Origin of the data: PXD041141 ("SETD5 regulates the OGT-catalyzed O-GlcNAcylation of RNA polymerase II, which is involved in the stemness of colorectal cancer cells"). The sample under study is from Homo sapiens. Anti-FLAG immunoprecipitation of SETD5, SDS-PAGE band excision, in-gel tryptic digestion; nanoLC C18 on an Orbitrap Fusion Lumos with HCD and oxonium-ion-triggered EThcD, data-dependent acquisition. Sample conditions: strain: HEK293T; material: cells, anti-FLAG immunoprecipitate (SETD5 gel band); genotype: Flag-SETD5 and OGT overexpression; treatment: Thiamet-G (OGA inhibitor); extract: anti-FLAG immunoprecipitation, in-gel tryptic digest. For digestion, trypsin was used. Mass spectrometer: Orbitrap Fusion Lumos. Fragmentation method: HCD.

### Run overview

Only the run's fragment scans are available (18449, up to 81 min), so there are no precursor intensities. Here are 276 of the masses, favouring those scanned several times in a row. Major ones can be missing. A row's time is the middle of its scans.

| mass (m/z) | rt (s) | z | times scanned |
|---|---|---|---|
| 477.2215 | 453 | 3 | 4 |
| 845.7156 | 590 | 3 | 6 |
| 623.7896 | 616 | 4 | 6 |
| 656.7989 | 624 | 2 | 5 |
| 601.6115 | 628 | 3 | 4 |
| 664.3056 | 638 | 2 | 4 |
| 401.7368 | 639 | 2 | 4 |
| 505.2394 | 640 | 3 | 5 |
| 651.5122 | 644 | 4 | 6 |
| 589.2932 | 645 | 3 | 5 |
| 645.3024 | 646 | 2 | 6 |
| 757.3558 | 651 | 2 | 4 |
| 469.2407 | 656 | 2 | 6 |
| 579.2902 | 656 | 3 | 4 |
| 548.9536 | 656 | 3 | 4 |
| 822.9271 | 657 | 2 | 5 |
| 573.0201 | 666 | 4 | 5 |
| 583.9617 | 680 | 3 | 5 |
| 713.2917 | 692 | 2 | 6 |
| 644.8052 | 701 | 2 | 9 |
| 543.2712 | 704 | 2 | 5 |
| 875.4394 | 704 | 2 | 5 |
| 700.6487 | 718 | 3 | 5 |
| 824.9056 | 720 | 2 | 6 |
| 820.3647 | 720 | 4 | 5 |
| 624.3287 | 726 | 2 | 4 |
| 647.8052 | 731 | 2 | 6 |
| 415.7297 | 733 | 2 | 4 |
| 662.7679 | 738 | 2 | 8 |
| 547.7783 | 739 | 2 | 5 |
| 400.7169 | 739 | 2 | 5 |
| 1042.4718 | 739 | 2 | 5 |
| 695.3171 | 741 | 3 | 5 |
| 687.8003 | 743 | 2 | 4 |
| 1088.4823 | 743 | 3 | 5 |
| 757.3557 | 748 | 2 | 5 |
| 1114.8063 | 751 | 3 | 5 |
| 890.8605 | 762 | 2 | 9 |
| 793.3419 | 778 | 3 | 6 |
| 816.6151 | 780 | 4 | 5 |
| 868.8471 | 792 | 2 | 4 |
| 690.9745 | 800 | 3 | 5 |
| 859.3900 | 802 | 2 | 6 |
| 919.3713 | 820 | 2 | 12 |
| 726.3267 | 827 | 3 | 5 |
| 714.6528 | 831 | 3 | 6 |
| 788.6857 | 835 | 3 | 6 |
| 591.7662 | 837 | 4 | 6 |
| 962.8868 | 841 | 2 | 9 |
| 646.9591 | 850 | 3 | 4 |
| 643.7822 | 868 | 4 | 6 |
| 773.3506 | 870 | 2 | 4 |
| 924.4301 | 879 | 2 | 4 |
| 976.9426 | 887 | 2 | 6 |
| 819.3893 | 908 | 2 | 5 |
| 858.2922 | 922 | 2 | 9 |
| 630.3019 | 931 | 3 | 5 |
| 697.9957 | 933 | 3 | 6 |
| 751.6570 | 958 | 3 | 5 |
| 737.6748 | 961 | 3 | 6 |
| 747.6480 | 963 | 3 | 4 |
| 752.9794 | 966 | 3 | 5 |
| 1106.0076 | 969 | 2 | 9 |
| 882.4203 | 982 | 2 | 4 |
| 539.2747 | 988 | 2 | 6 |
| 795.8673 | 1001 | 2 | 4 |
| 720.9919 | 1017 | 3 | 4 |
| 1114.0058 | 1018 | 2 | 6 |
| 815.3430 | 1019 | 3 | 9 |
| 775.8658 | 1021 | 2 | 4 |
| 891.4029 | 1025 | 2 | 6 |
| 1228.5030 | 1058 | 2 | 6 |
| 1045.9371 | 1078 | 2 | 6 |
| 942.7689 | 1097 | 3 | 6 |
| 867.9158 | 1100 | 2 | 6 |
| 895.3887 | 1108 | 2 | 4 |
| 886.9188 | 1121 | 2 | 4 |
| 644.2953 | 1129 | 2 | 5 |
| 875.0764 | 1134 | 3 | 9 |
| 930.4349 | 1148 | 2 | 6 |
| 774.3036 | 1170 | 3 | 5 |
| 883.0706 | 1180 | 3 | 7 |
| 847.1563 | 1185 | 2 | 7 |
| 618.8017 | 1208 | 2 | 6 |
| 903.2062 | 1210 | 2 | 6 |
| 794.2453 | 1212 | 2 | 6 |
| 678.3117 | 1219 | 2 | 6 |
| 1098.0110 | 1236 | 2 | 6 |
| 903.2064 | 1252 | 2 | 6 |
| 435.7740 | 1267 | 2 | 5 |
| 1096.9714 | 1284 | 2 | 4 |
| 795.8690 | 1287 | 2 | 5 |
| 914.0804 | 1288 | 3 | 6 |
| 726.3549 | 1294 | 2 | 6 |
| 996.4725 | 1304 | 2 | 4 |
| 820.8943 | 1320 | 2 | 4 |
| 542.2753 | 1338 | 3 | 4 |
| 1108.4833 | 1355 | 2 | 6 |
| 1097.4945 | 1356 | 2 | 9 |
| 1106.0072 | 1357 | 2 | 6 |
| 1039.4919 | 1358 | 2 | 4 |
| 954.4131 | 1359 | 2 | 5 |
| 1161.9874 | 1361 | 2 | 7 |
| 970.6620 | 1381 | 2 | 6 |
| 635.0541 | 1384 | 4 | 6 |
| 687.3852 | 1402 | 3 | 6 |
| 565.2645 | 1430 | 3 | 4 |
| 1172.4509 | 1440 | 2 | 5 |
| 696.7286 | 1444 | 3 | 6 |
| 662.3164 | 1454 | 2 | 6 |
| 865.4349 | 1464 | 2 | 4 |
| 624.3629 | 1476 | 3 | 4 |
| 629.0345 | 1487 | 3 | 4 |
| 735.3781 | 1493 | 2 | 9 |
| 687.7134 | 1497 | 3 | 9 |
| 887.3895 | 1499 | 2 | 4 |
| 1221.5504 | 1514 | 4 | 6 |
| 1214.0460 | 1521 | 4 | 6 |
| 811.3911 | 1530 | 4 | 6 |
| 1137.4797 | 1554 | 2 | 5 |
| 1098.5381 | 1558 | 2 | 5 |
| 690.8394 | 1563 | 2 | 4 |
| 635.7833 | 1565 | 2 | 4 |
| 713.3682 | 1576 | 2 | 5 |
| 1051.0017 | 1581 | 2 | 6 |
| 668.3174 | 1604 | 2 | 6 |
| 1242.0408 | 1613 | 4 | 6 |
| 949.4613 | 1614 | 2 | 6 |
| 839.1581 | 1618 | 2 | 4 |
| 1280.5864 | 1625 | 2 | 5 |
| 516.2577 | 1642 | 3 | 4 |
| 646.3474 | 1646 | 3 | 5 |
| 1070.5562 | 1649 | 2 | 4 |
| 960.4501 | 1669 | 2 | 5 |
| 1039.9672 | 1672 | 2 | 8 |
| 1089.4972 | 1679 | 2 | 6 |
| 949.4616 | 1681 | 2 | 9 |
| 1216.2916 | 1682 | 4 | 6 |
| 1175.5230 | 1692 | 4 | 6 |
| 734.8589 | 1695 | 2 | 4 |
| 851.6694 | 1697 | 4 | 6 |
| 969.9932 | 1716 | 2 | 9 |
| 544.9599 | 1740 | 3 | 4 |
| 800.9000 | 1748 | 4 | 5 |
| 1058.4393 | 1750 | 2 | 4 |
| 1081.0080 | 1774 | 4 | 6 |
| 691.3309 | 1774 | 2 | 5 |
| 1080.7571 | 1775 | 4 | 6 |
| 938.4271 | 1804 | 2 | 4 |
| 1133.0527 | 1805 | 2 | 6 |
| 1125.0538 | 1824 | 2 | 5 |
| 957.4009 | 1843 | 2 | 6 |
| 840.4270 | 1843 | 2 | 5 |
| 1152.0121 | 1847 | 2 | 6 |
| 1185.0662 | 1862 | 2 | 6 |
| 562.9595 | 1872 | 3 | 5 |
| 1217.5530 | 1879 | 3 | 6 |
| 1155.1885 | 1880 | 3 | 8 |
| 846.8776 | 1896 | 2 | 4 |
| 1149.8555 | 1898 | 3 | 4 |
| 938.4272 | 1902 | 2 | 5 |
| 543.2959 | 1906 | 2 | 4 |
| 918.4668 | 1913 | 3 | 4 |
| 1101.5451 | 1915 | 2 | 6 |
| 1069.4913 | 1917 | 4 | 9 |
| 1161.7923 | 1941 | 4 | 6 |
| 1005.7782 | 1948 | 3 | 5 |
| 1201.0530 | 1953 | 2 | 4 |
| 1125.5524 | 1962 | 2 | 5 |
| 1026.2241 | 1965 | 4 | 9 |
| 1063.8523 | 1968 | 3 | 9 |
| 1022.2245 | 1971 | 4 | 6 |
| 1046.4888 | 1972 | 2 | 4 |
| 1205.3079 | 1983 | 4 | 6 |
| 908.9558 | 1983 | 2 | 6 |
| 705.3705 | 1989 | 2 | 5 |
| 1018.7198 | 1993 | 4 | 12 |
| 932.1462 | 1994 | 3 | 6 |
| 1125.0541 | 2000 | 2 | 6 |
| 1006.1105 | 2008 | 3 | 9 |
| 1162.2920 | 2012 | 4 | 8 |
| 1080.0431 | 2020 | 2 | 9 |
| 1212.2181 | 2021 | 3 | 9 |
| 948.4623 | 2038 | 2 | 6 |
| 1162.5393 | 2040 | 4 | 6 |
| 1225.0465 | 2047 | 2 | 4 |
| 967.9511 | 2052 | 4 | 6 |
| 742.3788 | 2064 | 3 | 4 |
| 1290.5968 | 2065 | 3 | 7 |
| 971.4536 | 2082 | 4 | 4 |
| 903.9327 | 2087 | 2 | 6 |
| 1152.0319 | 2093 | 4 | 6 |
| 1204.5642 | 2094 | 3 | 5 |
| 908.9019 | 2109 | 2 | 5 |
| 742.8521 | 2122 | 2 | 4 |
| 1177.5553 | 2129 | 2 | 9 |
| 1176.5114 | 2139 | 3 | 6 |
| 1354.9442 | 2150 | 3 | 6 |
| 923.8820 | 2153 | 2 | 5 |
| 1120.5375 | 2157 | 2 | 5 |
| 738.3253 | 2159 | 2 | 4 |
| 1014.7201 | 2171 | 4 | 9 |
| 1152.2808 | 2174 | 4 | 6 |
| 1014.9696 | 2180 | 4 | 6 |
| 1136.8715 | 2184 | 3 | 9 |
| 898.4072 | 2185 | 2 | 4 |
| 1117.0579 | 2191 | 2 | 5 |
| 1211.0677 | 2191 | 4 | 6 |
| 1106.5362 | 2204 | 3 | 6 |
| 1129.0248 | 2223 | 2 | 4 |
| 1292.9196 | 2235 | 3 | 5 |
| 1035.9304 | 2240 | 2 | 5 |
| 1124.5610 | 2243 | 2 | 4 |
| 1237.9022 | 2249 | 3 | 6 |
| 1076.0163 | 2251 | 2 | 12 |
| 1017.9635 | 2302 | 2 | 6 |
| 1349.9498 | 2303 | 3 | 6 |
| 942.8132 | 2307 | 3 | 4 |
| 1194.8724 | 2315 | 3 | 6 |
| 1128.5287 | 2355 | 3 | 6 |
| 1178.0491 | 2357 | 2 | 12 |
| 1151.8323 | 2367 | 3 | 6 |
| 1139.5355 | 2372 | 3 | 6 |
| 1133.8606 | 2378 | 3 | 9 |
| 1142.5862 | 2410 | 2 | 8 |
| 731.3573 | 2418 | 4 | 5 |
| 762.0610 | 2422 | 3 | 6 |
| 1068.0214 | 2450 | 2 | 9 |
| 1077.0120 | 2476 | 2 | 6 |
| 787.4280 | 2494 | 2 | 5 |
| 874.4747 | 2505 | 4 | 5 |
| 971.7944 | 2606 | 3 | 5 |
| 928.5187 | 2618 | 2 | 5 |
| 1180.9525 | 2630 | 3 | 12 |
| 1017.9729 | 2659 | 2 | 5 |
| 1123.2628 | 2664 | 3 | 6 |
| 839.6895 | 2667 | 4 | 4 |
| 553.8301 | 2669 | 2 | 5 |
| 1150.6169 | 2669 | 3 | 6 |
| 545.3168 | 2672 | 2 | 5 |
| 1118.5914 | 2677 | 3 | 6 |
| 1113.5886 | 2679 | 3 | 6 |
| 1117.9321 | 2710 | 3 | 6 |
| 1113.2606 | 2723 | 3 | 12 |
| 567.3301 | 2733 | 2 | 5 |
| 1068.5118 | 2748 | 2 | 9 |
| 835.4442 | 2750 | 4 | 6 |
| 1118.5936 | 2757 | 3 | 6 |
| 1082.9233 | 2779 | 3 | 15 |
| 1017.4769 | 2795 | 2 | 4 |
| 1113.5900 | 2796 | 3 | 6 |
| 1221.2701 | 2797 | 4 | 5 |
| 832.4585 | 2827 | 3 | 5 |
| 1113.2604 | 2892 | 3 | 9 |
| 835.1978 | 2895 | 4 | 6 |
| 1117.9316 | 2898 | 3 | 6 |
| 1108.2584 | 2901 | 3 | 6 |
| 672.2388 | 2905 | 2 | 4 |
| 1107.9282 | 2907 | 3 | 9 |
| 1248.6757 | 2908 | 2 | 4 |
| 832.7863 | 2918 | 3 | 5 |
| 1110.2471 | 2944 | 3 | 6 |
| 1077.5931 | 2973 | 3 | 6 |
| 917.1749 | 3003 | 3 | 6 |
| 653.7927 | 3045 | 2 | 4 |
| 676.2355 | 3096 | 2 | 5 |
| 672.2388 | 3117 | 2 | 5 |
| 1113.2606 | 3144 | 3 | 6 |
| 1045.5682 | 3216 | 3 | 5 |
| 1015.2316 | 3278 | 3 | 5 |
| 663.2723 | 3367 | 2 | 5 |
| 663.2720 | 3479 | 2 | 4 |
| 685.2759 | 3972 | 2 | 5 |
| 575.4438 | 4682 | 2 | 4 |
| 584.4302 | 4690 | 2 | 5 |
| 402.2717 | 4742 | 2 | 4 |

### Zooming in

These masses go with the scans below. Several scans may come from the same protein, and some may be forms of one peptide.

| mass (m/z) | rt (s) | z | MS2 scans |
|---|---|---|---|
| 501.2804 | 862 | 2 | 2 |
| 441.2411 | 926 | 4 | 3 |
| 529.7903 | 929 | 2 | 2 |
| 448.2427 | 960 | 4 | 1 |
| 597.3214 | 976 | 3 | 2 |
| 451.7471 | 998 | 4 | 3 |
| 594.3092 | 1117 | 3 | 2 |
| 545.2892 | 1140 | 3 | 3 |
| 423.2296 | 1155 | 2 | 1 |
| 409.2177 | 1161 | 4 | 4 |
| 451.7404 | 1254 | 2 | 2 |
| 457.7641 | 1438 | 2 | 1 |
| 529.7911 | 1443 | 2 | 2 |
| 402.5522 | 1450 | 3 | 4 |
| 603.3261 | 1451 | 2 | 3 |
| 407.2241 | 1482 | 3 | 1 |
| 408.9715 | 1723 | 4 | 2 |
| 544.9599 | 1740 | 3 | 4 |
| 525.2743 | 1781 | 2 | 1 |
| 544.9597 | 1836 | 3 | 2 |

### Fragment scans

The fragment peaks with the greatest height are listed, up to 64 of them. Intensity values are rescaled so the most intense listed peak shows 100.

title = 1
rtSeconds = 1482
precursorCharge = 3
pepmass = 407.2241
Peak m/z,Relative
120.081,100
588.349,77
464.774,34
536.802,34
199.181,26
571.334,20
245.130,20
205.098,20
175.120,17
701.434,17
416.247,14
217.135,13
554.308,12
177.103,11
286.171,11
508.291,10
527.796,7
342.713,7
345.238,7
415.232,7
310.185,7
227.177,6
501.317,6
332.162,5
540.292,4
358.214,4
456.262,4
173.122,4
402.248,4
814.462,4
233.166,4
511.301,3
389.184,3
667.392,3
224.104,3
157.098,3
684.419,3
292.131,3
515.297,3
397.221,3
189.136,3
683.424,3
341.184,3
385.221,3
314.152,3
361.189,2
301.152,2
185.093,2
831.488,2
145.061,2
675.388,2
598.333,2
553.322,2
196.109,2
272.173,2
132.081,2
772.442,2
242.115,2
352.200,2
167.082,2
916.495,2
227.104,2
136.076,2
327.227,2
Peptide: FGSPFIPER(me)R (leaning); FGSPFIPERR(me) (doubtful)
From: Histone-lysine N-methyltransferase SETD5 (SETD5, Q9C0A6)
Peak identities, taking the likeliest candidate:
120.081 imm(F)
464.774 y7^2
536.802 y9^2
571.334 y4
245.130 int PF
205.098 b2
175.120 y1
416.247 y6^2
217.135 int PF-CO
554.308 y4-NH3
177.103 a2
286.171 y4^2
508.291 y8^2
527.796 y9-H2O^2
342.713 y5^2
345.238 y2
310.185 y7^3
332.162 int SPF
358.214 int PFI
173.122 y2^2
814.462 y6-NH3
389.184 b4
667.392 y5-NH3
224.104 int GSP-H2O
157.098 int SP-CO
684.419 y5
292.131 b3
397.221 int PER(me)
314.152 int SPF-H2O
361.189 a4
185.093 int SP
831.488 y6
145.061 int GS
553.322 y4-H2O
242.115 int GSP
167.082 int SP-H2O
227.104 int PE
327.227 y2-H2O

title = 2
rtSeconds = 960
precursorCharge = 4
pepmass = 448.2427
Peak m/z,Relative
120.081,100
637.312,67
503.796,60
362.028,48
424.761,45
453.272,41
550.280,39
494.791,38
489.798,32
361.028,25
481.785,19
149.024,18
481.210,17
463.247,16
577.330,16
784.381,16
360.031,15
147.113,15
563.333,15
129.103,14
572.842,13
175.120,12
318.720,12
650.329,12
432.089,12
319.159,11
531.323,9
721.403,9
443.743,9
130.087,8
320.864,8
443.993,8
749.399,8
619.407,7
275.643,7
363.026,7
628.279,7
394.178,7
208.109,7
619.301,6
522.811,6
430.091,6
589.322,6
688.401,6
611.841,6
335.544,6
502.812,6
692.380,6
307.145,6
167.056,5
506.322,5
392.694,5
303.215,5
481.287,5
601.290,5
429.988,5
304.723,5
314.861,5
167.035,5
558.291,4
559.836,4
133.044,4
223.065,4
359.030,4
Peptide: no reliable match

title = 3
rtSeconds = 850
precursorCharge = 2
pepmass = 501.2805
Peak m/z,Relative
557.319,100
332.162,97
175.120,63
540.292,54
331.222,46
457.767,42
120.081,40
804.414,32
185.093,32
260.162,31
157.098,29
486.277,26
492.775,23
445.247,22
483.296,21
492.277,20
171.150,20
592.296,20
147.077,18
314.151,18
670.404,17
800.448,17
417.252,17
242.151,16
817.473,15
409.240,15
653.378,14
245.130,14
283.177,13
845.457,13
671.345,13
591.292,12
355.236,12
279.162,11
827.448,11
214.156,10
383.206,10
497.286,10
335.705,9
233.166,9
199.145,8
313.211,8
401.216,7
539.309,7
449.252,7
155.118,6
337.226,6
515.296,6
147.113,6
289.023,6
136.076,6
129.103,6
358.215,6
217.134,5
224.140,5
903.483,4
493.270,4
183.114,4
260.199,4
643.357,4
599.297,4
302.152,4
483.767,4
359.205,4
Peptide: SPFIPERR (confident)
From: Histone-lysine N-methyltransferase SETD5 (SETD5, Q9C0A6)
Peak identities:
557.319 y4
332.162 b3
175.120 y1
540.292 y4-NH3
331.222 y2
457.767 y7^2
120.081 imm(F)
185.093 b2
157.098 a2
492.775 precursor-NH3^2
445.247 b4
492.277 precursor-H2O^2
314.151 b3-H2O
670.404 y5
800.448 y6-NH3
417.252 a4
817.473 y6
409.240 y6^2
653.378 y5-NH3
245.130 int PF
671.345 b6
279.162 y4^2
827.448 b7
383.206 int PER
335.705 y5^2
313.211 y2-H2O
539.309 y4-H2O
449.252 y7-NH3^2
358.215 int PFI
217.134 int PF-CO

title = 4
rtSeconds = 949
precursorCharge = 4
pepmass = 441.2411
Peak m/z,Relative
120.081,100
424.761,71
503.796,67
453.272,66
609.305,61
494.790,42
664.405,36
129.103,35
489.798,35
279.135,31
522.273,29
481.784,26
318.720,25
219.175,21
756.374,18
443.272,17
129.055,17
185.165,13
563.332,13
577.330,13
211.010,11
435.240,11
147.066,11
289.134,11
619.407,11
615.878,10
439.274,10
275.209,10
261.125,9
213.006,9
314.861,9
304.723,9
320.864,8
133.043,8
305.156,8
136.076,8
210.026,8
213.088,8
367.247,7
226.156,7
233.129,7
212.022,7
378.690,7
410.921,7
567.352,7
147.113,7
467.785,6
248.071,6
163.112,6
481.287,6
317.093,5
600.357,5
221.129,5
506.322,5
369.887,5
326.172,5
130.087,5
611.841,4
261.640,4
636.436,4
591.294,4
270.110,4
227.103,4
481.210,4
Peptide: RRPLLPDGTFSSC(cam)KK (confident)
From: Histone-lysine N-methyltransferase SETD5 (SETD5, Q9C0A6)
Peak identities:
120.081 imm(F)
424.761 b7^2
503.796 b9^2
453.272 b8^2
609.305 y5
494.790 b9-H2O^2
129.103 y1-H2O
522.273 y4
318.720 b5^2
756.374 y6
577.330 b10^2
435.240 y3
289.134 int C(cam)K
619.407 b5-NH3
275.209 y2
133.043 imm(C(cam))
305.156 y5^2
213.088 int PD
367.247 b6^2
378.690 y6^2
147.113 y1
248.071 int SC(cam)
506.322 b4-NH3
326.172 int LPD
130.087 y1-NH3
611.841 b11-H2O^2
261.640 y4^2
636.436 b5
591.294 y5-H2O
270.110 int PDG

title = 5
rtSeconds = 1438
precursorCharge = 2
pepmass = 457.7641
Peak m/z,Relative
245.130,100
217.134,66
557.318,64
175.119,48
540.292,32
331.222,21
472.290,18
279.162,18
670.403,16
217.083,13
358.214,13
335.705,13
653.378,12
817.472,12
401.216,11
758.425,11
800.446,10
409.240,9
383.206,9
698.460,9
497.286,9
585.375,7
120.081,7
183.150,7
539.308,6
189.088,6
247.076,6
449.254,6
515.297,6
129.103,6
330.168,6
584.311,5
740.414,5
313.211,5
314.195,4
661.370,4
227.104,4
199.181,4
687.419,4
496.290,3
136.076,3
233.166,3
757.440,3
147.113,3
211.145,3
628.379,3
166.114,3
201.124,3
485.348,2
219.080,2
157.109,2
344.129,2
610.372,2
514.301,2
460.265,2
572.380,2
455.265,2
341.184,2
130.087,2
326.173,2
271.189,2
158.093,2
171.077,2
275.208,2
Compared with scan 3, the neutral mass is about 87.03 Da lighter. Recurring here: that scan's y1, y2, y4, y4^2, y5, y5^2, y6 and y6^2. Moved by the same mass: that scan's b3 to 245.130 (b2 here), b4 to 358.214 (b3 here), b6 to 584.311 (b5 here), b7 to 740.414 (b6 here).
Peptide: PFIPERR (confident)
From: Histone-lysine N-methyltransferase SETD5 (SETD5, Q9C0A6)
Peak identities:
245.130 b2
217.134 a2
557.318 y4
175.119 y1
540.292 y4-NH3
331.222 y2
279.162 y4^2
670.403 y5
358.214 b3
335.705 y5^2
653.378 y5-NH3
817.472 y6
800.446 y6-NH3
409.240 y6^2
383.206 int PER
120.081 imm(F)
183.150 int IP-CO
539.308 y4-H2O
449.254 precursor-NH3^2
584.311 b5
740.414 b6
313.211 y2-H2O
314.195 y2-NH3
227.104 int PE
496.290 int IPER
211.145 int IP
157.109 y1-H2O
460.265 y3
455.265 b4
158.093 y1-NH3

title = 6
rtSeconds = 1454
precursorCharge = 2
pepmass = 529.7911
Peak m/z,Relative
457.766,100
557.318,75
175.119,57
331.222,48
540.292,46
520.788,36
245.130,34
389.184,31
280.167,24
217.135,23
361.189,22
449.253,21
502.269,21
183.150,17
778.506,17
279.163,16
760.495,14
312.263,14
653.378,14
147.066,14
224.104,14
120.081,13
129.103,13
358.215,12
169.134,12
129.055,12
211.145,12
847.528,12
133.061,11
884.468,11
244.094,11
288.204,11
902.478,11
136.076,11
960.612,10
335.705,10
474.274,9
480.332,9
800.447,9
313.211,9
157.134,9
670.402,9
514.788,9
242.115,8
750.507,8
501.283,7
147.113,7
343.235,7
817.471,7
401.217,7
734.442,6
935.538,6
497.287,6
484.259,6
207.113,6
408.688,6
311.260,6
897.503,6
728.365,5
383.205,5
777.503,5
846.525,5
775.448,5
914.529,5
Compared with scan 3, the neutral mass is about 57.02 Da heavier. Recurring here: scan 3's y1, y2, y4, y4^2, y5, y5^2, y6 and y7^2. Shifted by that mass: that scan's b2 to 242.115 (b3 here), b3 to 389.184 (b4 here), b4 to 502.269 (b5 here), b6 to 728.365 (b7 here), b7 to 884.468 (b8 here).
Peptide: GSPFIPERR (confident)
From: Histone-lysine N-methyltransferase SETD5 (SETD5, Q9C0A6)
Peak identities:
457.766 y7^2
557.318 y4
175.119 y1
331.222 y2
540.292 y4-NH3
520.788 precursor-H2O^2
245.130 int PF
389.184 b4
217.135 int PF-CO
361.189 a4
449.253 y7-NH3^2
502.269 b5
183.150 int IP-CO
279.163 y4^2
653.378 y5-NH3
224.104 b3-H2O
120.081 imm(F)
358.215 int PFI
211.145 int IP
884.468 b8
335.705 y5^2
474.274 a5
800.447 y6-NH3
313.211 y2-H2O
670.402 y5
242.115 b3
501.283 y8^2
817.471 y6
484.259 b5-H2O
897.503 y7-NH3
728.365 b7
383.205 int PER
914.529 y7

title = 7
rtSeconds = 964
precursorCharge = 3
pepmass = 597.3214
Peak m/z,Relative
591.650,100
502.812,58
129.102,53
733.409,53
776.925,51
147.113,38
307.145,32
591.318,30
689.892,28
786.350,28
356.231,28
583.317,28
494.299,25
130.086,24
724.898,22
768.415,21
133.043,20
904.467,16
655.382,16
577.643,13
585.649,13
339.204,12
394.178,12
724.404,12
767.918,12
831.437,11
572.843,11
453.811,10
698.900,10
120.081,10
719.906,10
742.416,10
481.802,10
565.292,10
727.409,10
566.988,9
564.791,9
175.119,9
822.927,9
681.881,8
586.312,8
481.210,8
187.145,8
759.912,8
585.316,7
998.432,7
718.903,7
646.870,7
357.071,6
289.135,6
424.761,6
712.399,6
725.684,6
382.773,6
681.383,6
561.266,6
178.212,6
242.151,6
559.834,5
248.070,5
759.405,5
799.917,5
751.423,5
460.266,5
Peptide: RRRPLLPDGTFSSC(cam)K (fairly confident)
From: Histone-lysine N-methyltransferase SETD5 (SETD5, Q9C0A6)
Peak identities:
591.650 precursor-NH3^3
502.812 b8^2
129.102 y1-H2O
733.409 b13-H2O^2
147.113 y1
307.145 y2
591.318 precursor-H2O^3
689.892 b12-H2O^2
786.350 y7
494.299 b8-NH3^2
130.086 y1-NH3
133.043 imm(C(cam))
655.382 b11^2
394.178 y3
572.843 b10-H2O^2
698.900 b12^2
120.081 imm(F)
742.416 b13^2
481.210 y4
998.432 y9
646.870 b11-NH3^2
289.135 y2-H2O
248.070 int SC(cam)

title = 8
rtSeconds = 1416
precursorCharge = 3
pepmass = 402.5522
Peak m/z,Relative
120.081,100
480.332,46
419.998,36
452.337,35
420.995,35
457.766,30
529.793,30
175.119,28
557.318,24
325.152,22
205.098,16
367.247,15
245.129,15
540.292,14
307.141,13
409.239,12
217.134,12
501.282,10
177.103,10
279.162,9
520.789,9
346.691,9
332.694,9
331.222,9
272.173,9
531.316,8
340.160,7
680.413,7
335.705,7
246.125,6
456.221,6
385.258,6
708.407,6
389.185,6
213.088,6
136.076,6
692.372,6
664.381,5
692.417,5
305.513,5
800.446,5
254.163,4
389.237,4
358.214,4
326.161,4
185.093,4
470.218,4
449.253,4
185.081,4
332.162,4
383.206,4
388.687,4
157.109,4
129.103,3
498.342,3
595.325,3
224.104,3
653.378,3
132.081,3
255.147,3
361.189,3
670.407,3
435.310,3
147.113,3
Relative to scan 6, this peptide measures about 147.07 Da heavier. The peaks in common include that scan's y1, y2, y4, y4^2, y5, y5^2, y7^2 and y8^2. Shifted by that mass: that scan's b3 to 389.185 (b4 here).
Peptide: FGSPFIPERR (confident)
From: Histone-lysine N-methyltransferase SETD5 (SETD5, Q9C0A6)
Peak identities:
120.081 imm(F)
457.766 y7^2
529.793 y9^2
175.119 y1
557.318 y4
205.098 b2
245.129 int PF
540.292 y4-NH3
409.239 y6^2
217.134 int PF-CO
501.282 y8^2
177.103 a2
279.162 y4^2
520.789 y9-H2O^2
331.222 y2
335.705 y5^2
389.185 b4
305.513 y7^3
800.446 y6-NH3
358.214 int PFI
185.093 int SP
449.253 y7-NH3^2
332.162 int SPF
383.206 int PER
157.109 y1-H2O
653.378 y5-NH3
361.189 a4
670.407 y5

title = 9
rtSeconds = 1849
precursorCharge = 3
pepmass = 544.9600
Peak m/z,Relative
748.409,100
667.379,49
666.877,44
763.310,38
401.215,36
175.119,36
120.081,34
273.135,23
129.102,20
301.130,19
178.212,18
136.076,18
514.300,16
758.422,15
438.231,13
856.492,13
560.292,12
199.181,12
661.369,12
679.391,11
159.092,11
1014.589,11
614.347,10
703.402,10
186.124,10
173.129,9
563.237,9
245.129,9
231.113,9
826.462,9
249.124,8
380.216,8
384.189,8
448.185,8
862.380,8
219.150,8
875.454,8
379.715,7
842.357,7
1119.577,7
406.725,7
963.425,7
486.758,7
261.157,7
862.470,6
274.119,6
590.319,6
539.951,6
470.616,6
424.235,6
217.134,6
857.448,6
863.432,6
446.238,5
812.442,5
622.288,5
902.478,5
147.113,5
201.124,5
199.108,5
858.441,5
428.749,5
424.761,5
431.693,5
Peptide: HYIR(me)FGSPFIPER (fairly confident)
From: Histone-lysine N-methyltransferase SETD5 (SETD5, Q9C0A6)
Peak identities:
748.409 y12^2
667.379 y11^2 isotope
666.877 y11^2
401.215 y3
175.119 y1
120.081 imm(F)
273.135 a2
301.130 b2
136.076 imm(Y)
514.300 y4
758.422 y6
438.231 b7^2
560.292 b9^2
661.369 y5
245.129 int PF
384.189 y3-NH3
875.454 b7
379.715 y6^2
1119.577 b9
486.758 b8^2
217.134 int PF-CO
857.448 b7-H2O
902.478 y8

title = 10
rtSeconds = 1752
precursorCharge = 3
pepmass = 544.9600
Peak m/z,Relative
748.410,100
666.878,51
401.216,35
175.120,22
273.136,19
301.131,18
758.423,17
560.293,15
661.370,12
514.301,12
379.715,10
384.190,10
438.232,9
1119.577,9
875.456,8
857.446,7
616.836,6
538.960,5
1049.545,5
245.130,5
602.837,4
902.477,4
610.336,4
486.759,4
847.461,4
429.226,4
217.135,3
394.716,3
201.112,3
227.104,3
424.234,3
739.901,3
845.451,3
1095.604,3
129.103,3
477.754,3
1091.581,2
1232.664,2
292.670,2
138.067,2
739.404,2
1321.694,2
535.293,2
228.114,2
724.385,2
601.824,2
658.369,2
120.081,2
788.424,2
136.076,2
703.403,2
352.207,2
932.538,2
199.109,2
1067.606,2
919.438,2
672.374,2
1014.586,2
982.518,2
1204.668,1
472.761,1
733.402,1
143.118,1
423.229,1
Same precursor as scan 9, but 2 min earlier. Recurring here: scan 9's y3, y4, y5, y6, y6^2, y8, y11^2 and y12^2.
Peptide: HYIR(me)FGSPFIPER (fairly confident)
From: Histone-lysine N-methyltransferase SETD5 (SETD5, Q9C0A6)
Peak identities:
748.410 y12^2
666.878 y11^2
401.216 y3
175.120 y1
273.136 a2
301.131 b2
758.423 y6
560.293 b9^2
661.370 y5
514.301 y4
379.715 y6^2
384.190 y3-NH3
438.232 b7^2
1119.577 b9
875.456 b7
857.446 b7-H2O
616.836 b10^2
538.960 precursor-H2O^3
1049.545 y9
245.130 int PF
902.477 y8
610.336 y10^2
486.759 b8^2
847.461 a7
429.226 b7-H2O^2
217.135 int PF-CO
394.716 b6^2
201.112 y3^2
227.104 int PE
739.901 y12-NH3^2
845.451 y7
477.754 b8-H2O^2
1091.581 a9
1232.664 b10
292.670 b4^2
739.404 y12-H2O^2
601.824 y10-NH3^2
658.369 y11-NH3^2
120.081 imm(F)
788.424 b6
136.076 imm(Y)
199.109 int PE-CO
1204.668 a10
423.229 y7^2

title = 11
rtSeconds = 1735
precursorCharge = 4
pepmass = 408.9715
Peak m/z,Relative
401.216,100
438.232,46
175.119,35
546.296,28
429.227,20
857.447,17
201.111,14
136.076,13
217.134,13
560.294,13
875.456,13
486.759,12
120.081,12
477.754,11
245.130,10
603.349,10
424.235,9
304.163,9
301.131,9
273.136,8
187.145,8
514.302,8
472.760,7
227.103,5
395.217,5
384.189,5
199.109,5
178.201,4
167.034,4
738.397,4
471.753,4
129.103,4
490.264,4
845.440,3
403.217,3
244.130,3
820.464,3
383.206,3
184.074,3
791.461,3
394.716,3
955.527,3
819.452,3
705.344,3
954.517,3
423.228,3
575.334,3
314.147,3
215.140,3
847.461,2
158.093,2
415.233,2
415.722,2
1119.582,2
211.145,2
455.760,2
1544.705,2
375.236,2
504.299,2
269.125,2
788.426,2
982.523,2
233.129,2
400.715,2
Same neutral mass as scan 9, at another charge, but 2 min earlier. The peaks in common include that scan's b7, b7^2, b8^2, b9, b9^2, y1, y3 and y4.
Peptide: HYIR(me)FGSPFIPER (fairly confident)
From: Histone-lysine N-methyltransferase SETD5 (SETD5, Q9C0A6)
Peak identities:
401.216 y3
438.232 b7^2
175.119 y1
429.227 b7-H2O^2
857.447 b7-H2O
201.111 y3^2
136.076 imm(Y)
217.134 int PF-CO
560.294 b9^2
875.456 b7
486.759 b8^2
120.081 imm(F)
477.754 b8-H2O^2
245.130 int PF
304.163 y2
301.131 b2
273.136 a2
514.302 y4
227.103 int PE
384.189 y3-NH3
199.109 int PE-CO
383.206 y3-H2O
394.716 b6^2
423.228 y7^2
847.461 a7
158.093 y1-NH3
1119.582 b9
211.145 int IP
788.426 b6

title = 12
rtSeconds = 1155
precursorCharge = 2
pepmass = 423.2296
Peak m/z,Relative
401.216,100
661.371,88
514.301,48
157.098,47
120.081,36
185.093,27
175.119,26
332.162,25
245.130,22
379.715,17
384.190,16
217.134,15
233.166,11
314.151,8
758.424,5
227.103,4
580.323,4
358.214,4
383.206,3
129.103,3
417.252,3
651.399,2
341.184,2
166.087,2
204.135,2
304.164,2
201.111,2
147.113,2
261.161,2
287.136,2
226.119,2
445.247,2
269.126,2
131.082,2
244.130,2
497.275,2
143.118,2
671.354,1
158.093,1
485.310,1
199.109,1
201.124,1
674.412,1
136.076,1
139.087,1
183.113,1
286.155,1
Compared with scan 3, the neutral mass is about 156.10 Da lighter. Shared peaks include that scan's b2, b3, b4 and y1. Shifted by that mass, divided by the ion's charge: scan 3's y4 to 401.216 (y3 here), y5 to 514.301 (y4 here), y6 to 661.371 (y5 here), y7^2 to 379.715 (y6^2 here).
Peptide: SPFIPER (confident)
From: Histone-lysine N-methyltransferase SETD5 (SETD5, Q9C0A6)
Peak identities:
401.216 y3
661.371 y5
514.301 y4
157.098 a2
120.081 imm(F)
185.093 b2
175.119 y1
332.162 b3
245.130 int PF
379.715 y6^2
384.190 y3-NH3
217.134 int PF-CO
233.166 int FI-CO
314.151 b3-H2O
758.424 y6
227.103 int PE
358.214 int PFI
383.206 y3-H2O
417.252 a4
304.164 y2
261.161 int FI
287.136 y2-NH3
445.247 b4
497.275 y4-NH3
158.093 y1-NH3
199.109 int PE-CO
286.155 y2-H2O

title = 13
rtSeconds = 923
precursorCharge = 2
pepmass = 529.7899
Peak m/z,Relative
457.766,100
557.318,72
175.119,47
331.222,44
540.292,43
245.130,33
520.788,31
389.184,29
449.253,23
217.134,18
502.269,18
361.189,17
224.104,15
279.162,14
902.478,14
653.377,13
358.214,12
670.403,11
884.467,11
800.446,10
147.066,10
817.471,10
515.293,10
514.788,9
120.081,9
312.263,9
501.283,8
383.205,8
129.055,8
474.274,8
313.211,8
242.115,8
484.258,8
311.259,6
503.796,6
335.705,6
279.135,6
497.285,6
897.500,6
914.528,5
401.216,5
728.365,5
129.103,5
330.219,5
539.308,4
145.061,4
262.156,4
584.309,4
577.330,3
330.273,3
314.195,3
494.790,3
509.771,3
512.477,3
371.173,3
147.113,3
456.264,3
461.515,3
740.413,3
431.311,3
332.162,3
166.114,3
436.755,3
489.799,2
The same precursor as scan 6, but 9 min earlier. Recurring here: scan 6's y4, y4^2, y5, y5^2, y6, y7, y7^2 and y8^2.
Peptide: GSPFIPERR (confident)
From: Histone-lysine N-methyltransferase SETD5 (SETD5, Q9C0A6)
Peak identities:
457.766 y7^2
557.318 y4
175.119 y1
331.222 y2
540.292 y4-NH3
245.130 int PF
520.788 precursor-H2O^2
389.184 b4
449.253 y7-NH3^2
217.134 int PF-CO
502.269 b5
361.189 a4
224.104 b3-H2O
279.162 y4^2
653.377 y5-NH3
358.214 int PFI
670.403 y5
884.467 b8
800.446 y6-NH3
817.471 y6
120.081 imm(F)
501.283 y8^2
383.205 int PER
474.274 a5
313.211 y2-H2O
242.115 b3
484.258 b5-H2O
335.705 y5^2
897.500 y7-NH3
914.528 y7
728.365 b7
539.308 y4-H2O
145.061 b2
584.309 int PFIPE
314.195 y2-NH3
371.173 b4-H2O
740.413 int PFIPER
332.162 int SPF

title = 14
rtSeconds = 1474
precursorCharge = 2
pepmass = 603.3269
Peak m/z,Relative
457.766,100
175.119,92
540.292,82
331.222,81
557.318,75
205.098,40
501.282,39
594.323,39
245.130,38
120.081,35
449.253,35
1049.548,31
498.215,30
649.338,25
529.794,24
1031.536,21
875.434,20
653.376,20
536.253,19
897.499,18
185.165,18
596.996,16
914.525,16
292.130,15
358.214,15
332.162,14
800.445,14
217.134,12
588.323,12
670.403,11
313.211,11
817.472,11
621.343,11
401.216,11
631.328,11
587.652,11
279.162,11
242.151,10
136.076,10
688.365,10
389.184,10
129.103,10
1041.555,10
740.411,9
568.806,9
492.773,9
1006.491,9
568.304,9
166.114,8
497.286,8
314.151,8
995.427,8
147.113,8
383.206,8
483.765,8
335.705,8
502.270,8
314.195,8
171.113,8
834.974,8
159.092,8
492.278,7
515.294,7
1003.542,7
The same neutral mass as scan 8, at another charge. Recurring here: scan 8's y1, y2, y4, y5, y5^2, y7^2, y8^2 and y9^2.
Peptide: FGSPFIPERR (confident)
From: Histone-lysine N-methyltransferase SETD5 (SETD5, Q9C0A6)
Peak identities:
457.766 y7^2
175.119 y1
540.292 y4-NH3
331.222 y2
557.318 y4
205.098 b2
501.282 y8^2
594.323 precursor-H2O^2
245.130 int PF
120.081 imm(F)
449.253 y7-NH3^2
649.338 b6
529.794 y9^2
1031.536 b9
875.434 b8
653.376 y5-NH3
536.253 b5
897.499 y7-NH3
914.525 y7
292.130 b3
358.214 int PFI
332.162 int SPF
800.445 y6-NH3
217.134 int PF-CO
670.403 y5
313.211 y2-H2O
817.472 y6
621.343 a6
631.328 b6-H2O
389.184 b4
1041.555 y9-NH3
740.411 int PFIPER
492.773 y8-NH3^2
314.151 int SPF-H2O
383.206 int PER
335.705 y5^2
314.195 y2-NH3
492.278 y8-H2O^2
1003.542 a9

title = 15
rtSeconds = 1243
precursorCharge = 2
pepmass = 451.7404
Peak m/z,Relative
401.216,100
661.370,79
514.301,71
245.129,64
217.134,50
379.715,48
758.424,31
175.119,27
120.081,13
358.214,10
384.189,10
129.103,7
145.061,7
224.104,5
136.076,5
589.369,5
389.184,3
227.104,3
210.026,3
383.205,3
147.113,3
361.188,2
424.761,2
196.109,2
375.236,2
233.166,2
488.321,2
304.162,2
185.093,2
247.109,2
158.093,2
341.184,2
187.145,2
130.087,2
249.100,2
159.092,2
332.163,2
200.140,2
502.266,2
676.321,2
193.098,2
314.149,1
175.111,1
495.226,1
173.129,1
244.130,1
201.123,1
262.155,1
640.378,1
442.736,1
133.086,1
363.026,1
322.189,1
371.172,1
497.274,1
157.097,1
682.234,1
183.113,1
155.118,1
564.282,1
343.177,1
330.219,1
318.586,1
Relative to scan 12, this peptide measures about 57.02 Da heavier. Recurring here: that scan's y1, y2, y3, y4, y5, y6 and y6^2. Moved by the same mass: that scan's b3 to 389.184 (b4 here), b4 to 502.266 (b5 here).
Peptide: GSPFIPER (confident)
From: Histone-lysine N-methyltransferase SETD5 (SETD5, Q9C0A6)
Peak identities:
401.216 y3
661.370 y5
514.301 y4
245.129 int PF
217.134 int PF-CO
379.715 y6^2
758.424 y6
175.119 y1
120.081 imm(F)
358.214 int PFI
384.189 y3-NH3
145.061 b2
224.104 b3-H2O
389.184 b4
227.104 int PE
383.205 y3-H2O
361.188 a4
304.162 y2
185.093 int SP
158.093 y1-NH3
332.163 int SPF
502.266 b5
314.149 int SPF-H2O
442.736 precursor-H2O^2
371.172 b4-H2O
497.274 y4-NH3
157.097 int SP-CO

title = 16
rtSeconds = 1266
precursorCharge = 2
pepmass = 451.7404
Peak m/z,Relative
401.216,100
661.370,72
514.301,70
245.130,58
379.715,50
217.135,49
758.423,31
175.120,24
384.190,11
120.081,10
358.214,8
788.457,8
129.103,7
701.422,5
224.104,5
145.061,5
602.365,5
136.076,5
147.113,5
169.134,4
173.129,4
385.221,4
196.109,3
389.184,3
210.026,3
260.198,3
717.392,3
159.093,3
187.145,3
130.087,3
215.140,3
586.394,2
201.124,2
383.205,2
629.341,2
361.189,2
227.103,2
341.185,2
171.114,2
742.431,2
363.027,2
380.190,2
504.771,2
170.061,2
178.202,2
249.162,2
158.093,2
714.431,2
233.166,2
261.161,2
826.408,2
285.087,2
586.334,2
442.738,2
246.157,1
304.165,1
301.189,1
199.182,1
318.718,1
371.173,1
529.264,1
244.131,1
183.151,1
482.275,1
The same precursor as scan 15 and at about the same time. Shared peaks include scan 15's b4, y1, y2, y3, y4, y5, y6 and y6^2.
Peptide: GSPFIPER (confident)
From: Histone-lysine N-methyltransferase SETD5 (SETD5, Q9C0A6)
Peak identities:
401.216 y3
661.370 y5
514.301 y4
245.130 int PF
379.715 y6^2
217.135 int PF-CO
758.423 y6
175.120 y1
384.190 y3-NH3
120.081 imm(F)
358.214 int PFI
224.104 b3-H2O
145.061 b2
389.184 b4
383.205 y3-H2O
361.189 a4
227.103 int PE
158.093 y1-NH3
233.166 int FI-CO
261.161 int FI
442.738 precursor-H2O^2
304.165 y2
371.173 b4-H2O

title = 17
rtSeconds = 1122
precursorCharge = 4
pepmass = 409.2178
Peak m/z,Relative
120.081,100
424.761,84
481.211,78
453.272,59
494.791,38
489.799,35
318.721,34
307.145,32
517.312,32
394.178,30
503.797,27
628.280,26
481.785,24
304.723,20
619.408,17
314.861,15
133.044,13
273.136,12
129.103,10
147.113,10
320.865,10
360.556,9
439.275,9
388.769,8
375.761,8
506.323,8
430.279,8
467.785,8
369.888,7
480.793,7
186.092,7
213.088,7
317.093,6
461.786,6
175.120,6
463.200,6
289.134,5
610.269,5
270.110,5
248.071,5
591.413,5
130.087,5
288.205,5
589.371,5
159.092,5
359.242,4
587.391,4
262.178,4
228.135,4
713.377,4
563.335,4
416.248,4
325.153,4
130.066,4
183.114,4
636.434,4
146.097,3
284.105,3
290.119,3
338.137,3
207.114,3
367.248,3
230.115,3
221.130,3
Against scan 4, this peptide measures about 128.09 Da lighter. The peaks in common include scan 4's b5, b5^2, b6^2, b7^2, b8^2, b9^2 and y1. Shifted by that mass: that scan's y3 to 307.145 (y2 here), y4 to 394.178 (y3 here), y5 to 481.211 (y4 here), y6 to 628.280 (y5 here).
Peptide: RRPLLPDGTFSSC(cam)K (confident)
From: Histone-lysine N-methyltransferase SETD5 (SETD5, Q9C0A6)
Peak identities:
120.081 imm(F)
424.761 b7^2
481.211 y4
453.272 b8^2
494.791 b9-H2O^2
318.721 b5^2
307.145 y2
394.178 y3
503.797 b9^2
628.280 y5
619.408 b5-NH3
133.044 imm(C(cam))
129.103 y1-H2O
147.113 y1
506.323 b4-NH3
213.088 int PD
175.120 b4^3
463.200 y4-H2O
289.134 y2-H2O
610.269 y5-H2O
270.110 int PDG
248.071 int SC(cam)
130.087 y1-NH3
262.178 b4^2
416.248 b7-NH3^2
636.434 b5
290.119 y2-NH3
367.248 b6^2

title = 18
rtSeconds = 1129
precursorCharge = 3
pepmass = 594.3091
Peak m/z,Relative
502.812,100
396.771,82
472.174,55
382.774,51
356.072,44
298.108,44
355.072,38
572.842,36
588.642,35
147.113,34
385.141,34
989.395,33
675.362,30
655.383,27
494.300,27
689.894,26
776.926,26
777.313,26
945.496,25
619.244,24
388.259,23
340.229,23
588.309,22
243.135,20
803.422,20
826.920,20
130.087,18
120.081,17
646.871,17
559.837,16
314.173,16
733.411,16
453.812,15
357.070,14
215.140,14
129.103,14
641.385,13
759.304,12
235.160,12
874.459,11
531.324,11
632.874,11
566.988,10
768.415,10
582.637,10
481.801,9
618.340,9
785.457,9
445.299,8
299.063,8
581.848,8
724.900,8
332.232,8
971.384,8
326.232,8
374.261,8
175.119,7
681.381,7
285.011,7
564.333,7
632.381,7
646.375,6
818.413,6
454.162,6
Against scan 7, this peptide measures about 9.04 Da lighter. Shared peaks include scan 7's b8^2, b11^2 and y1. Shifted by that mass: scan 7's y2 to 298.108, y3 to 385.141, y4 to 472.174, y7 to 777.313, y9 to 989.395.
Peptide: RRRPLLPDGTFSSC(triox)K (fairly confident)
From: Histone-lysine N-methyltransferase SETD5 (SETD5, Q9C0A6)
Peak identities:
502.812 b8^2
396.771 b6^2
472.174 y4
298.108 y2
572.842 b10-H2O^2
588.642 precursor-NH3^3
147.113 y1
385.141 y3
989.395 y9
655.383 b11^2
494.300 b8-NH3^2
689.894 b12-H2O^2
777.313 y7
619.244 y5
388.259 b6-NH3^2
340.229 b5^2
588.309 precursor-H2O^3
130.087 y1-NH3
120.081 imm(F)
646.871 b11-NH3^2
733.411 b13-H2O^2
129.103 y1-H2O
759.304 y7-H2O
235.160 b3^2
531.324 b9^2
445.299 b7^2
581.848 b10^2
971.384 y9-H2O
646.375 b11-H2O^2
454.162 y4-H2O

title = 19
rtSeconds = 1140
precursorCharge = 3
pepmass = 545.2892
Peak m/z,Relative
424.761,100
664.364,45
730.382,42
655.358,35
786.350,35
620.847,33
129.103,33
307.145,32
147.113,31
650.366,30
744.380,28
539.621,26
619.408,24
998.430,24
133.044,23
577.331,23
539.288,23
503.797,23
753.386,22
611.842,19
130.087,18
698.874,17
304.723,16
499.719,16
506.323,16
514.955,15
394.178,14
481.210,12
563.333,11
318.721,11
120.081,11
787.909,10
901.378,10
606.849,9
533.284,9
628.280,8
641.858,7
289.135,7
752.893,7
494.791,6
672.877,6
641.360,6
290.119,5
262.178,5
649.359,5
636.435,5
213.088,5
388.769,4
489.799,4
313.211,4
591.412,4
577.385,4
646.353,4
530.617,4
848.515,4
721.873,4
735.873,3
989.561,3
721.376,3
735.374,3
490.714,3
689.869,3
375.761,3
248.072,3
The same neutral mass as scan 17, at another charge and at about the same time. Shared peaks include scan 17's b5^2, b7^2, b9^2, y1, y2, y3, y4 and y5.
Peptide: RRPLLPDGTFSSC(cam)K (confident)
From: Histone-lysine N-methyltransferase SETD5 (SETD5, Q9C0A6)
Peak identities:
424.761 b7^2
664.364 b12^2
730.382 y13-H2O^2
655.358 b12-H2O^2
786.350 y7
620.847 b11^2
129.103 y1-H2O
307.145 y2
147.113 y1
744.380 b13^2
539.621 precursor-NH3^3
619.408 b5-NH3
998.430 y9
133.044 imm(C(cam))
577.331 b10^2
539.288 precursor-H2O^3
503.797 b9^2
611.842 b11-H2O^2
130.087 y1-NH3
499.719 y9^2
506.323 b4-NH3
394.178 y3
481.210 y4
318.721 b5^2
120.081 imm(F)
901.378 y8
628.280 y5
289.135 y2-H2O
494.791 b9-H2O^2
290.119 y2-NH3
262.178 b4^2
636.435 b5
213.088 int PD
313.211 b2
848.515 b7
735.873 b13-NH3^2
989.561 b9-NH3
735.374 b13-H2O^2
490.714 y9-H2O^2
248.072 int SC(cam)

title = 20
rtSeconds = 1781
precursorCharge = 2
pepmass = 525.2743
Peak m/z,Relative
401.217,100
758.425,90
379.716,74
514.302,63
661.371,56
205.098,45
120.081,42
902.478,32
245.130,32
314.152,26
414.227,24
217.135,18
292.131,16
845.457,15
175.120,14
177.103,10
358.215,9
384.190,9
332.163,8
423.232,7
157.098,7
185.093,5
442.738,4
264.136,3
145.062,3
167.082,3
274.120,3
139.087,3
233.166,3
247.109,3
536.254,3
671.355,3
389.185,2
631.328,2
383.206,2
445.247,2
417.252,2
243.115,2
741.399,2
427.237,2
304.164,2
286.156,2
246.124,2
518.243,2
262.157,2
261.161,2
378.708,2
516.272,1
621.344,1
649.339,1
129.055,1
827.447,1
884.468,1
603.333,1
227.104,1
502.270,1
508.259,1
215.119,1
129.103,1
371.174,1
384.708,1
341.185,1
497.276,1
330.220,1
Compared with scan 15, the neutral mass is about 147.07 Da heavier. The peaks in common include that scan's y1, y2, y3, y4, y5, y6 and y6^2. Shifted by that mass: that scan's b2 to 292.131 (b3 here), b4 to 536.254 (b5 here), b5 to 649.339 (b6 here).
Peptide: FGSPFIPER (confident)
From: Histone-lysine N-methyltransferase SETD5 (SETD5, Q9C0A6)
Peak identities:
401.217 y3
758.425 y6
379.716 y6^2
514.302 y4
661.371 y5
205.098 b2
120.081 imm(F)
902.478 y8
245.130 int PF
314.152 int SPF-H2O
414.227 y7-H2O^2
217.135 int PF-CO
292.131 b3
845.457 y7
175.120 y1
177.103 a2
358.215 int PFI
384.190 y3-NH3
332.163 int SPF
423.232 y7^2
157.098 int SP-CO
185.093 int SP
442.738 y8-H2O^2
264.136 a3
145.062 int GS
167.082 int SP-H2O
274.120 b3-H2O
233.166 int FI-CO
536.254 b5
389.185 b4
631.328 b6-H2O
383.206 y3-H2O
445.247 int SPFI
741.399 y6-NH3
304.164 y2
286.156 y2-H2O
518.243 b5-H2O
261.161 int FI
516.272 precursor-H2O^2
621.344 a6
649.339 b6
827.447 y7-H2O
884.468 y8-H2O
227.104 int PE
508.259 a5
371.174 b4-H2O
497.276 y4-NH3

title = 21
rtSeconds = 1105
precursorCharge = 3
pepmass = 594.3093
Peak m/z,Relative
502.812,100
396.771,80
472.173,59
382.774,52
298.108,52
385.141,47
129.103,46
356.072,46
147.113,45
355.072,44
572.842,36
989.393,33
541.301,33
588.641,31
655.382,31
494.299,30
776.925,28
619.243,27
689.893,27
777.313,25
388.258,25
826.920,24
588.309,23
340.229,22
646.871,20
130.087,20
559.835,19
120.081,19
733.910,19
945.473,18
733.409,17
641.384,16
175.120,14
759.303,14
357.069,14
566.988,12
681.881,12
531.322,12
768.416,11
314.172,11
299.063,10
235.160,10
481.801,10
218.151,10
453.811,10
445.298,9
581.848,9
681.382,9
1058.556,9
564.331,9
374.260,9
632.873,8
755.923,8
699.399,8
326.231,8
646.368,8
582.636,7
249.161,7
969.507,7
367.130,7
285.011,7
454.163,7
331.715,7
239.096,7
Same precursor as scan 18 and at about the same time. The peaks in common include scan 18's b11^2, y1, y2, y3, y4, y5, y7 and y9.
Peptide: RRRPLLPDGTFSSC(triox)K (fairly confident)
From: Histone-lysine N-methyltransferase SETD5 (SETD5, Q9C0A6)
Peak identities:
502.812 b8^2
396.771 b6^2
472.173 y4
298.108 y2
385.141 y3
129.103 y1-H2O
147.113 y1
572.842 b10-H2O^2
989.393 y9
588.641 precursor-NH3^3
655.382 b11^2
494.299 b8-NH3^2
619.243 y5
689.893 b12-H2O^2
777.313 y7
388.258 b6-NH3^2
588.309 precursor-H2O^3
340.229 b5^2
646.871 b11-NH3^2
130.087 y1-NH3
120.081 imm(F)
733.910 b13-H2O^2 isotope
733.409 b13-H2O^2
759.303 y7-H2O
531.322 b9^2
235.160 b3^2
445.298 b7^2
581.848 b10^2
367.130 y3-H2O
454.163 y4-H2O
331.715 b5-NH3^2

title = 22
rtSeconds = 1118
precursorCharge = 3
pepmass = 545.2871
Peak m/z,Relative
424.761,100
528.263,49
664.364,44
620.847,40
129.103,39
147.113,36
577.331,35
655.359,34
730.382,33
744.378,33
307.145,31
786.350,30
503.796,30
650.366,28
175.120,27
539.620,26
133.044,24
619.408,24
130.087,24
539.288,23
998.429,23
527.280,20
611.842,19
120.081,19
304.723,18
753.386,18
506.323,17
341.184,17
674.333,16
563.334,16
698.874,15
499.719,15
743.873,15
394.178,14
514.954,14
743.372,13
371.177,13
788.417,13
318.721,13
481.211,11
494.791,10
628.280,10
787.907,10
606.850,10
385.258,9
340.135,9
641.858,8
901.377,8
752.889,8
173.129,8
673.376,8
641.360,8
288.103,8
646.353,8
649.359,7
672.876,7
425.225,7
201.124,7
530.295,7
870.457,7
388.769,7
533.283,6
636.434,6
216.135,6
The same neutral mass as scan 17, at another charge and at about the same time. The peaks in common include scan 17's b5^2, b7^2, b9^2, y1, y2, y3, y4 and y5.
Peptide: RRPLLPDGTFSSC(cam)K (confident)
From: Histone-lysine N-methyltransferase SETD5 (SETD5, Q9C0A6)
Peak identities:
424.761 b7^2
664.364 b12^2
620.847 b11^2
129.103 y1-H2O
147.113 y1
577.331 b10^2
655.359 b12-H2O^2
730.382 y13-H2O^2
744.378 b13^2
307.145 y2
786.350 y7
503.796 b9^2
539.620 precursor-NH3^3
133.044 imm(C(cam))
619.408 b5-NH3
130.087 y1-NH3
539.288 precursor-H2O^3
998.429 y9
611.842 b11-H2O^2
120.081 imm(F)
506.323 b4-NH3
499.719 y9^2
394.178 y3
318.721 b5^2
481.211 y4
494.791 b9-H2O^2
628.280 y5
901.377 y8
636.434 b5

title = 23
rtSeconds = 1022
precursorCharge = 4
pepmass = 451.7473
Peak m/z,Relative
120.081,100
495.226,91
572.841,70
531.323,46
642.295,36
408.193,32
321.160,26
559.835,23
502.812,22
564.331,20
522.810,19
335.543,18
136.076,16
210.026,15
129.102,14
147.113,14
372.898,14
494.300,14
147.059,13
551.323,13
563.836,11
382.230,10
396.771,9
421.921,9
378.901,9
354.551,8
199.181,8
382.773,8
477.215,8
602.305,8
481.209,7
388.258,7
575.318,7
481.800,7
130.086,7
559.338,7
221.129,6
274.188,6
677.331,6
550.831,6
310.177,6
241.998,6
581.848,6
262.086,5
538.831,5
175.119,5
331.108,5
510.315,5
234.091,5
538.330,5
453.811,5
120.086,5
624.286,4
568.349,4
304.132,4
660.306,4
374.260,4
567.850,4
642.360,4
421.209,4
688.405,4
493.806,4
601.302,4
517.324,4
Compared with scan 7, the neutral mass is about 14.02 Da heavier. Recurring here: scan 7's b8^2 and y1. Shifted by that mass: that scan's y2 to 321.160, y3 to 408.193, y4 to 495.226.
Peptide: RRRPLLPDGTFSSC(pam)K (fairly confident)
From: Histone-lysine N-methyltransferase SETD5 (SETD5, Q9C0A6)
Peak identities:
120.081 imm(F)
495.226 y4
572.841 b10-H2O^2
531.323 b9^2
642.295 y5
408.193 y3
321.160 y2
502.812 b8^2
522.810 b9-NH3^2
335.543 b8^3
129.102 y1-H2O
147.113 y1
494.300 b8-NH3^2
396.771 b6^2
354.551 b9^3
477.215 y4-H2O
388.258 b6-NH3^2
130.086 y1-NH3
581.848 b10^2
262.086 int SC(pam)
234.091 int SC(pam)-CO
624.286 y5-H2O
304.132 y2-NH3
493.806 b8-H2O^2

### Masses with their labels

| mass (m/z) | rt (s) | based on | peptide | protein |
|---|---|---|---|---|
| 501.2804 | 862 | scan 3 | SPFIPERR | SETD5 |
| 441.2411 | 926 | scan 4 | RRPLLPDGTFSSC(cam)KK | SETD5 |
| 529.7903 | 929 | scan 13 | GSPFIPERR | SETD5 |
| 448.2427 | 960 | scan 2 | no label | - |
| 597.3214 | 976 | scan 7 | RRRPLLPDGTFSSC(cam)K | SETD5 |
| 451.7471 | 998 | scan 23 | RRRPLLPDGTFSSC(pam)K | SETD5 |
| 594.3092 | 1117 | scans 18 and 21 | RRRPLLPDGTFSSC(triox)K | SETD5 |
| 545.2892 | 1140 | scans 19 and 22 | RRPLLPDGTFSSC(cam)K | SETD5 |
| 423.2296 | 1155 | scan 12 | SPFIPER | SETD5 |
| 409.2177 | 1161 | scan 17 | RRPLLPDGTFSSC(cam)K | SETD5 |
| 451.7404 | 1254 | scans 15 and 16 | GSPFIPER | SETD5 |
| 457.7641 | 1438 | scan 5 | PFIPERR | SETD5 |
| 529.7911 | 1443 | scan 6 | GSPFIPERR | SETD5 |
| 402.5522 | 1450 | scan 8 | FGSPFIPERR | SETD5 |
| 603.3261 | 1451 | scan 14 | FGSPFIPERR | SETD5 |
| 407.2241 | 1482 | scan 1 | FGSPFIPER(me)R (site uncertain) | SETD5 |
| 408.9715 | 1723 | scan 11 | HYIR(me)FGSPFIPER | SETD5 |
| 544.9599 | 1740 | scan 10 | HYIR(me)FGSPFIPER | SETD5 |
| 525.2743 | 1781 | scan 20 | FGSPFIPER | SETD5 |
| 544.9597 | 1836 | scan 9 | HYIR(me)FGSPFIPER | SETD5 |

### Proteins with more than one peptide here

- Scans 1, 3, 4, 5, 6, 7, 8, 9, 10, 11, 12, 13, 14, 15, 16, 17, 18, 19, 20, 21, 22 and 23: 11 peptides of Histone-lysine N-methyltransferase SETD5 (SETD5, Q9C0A6). These scans cover residues 754-782 of its 1442 residues.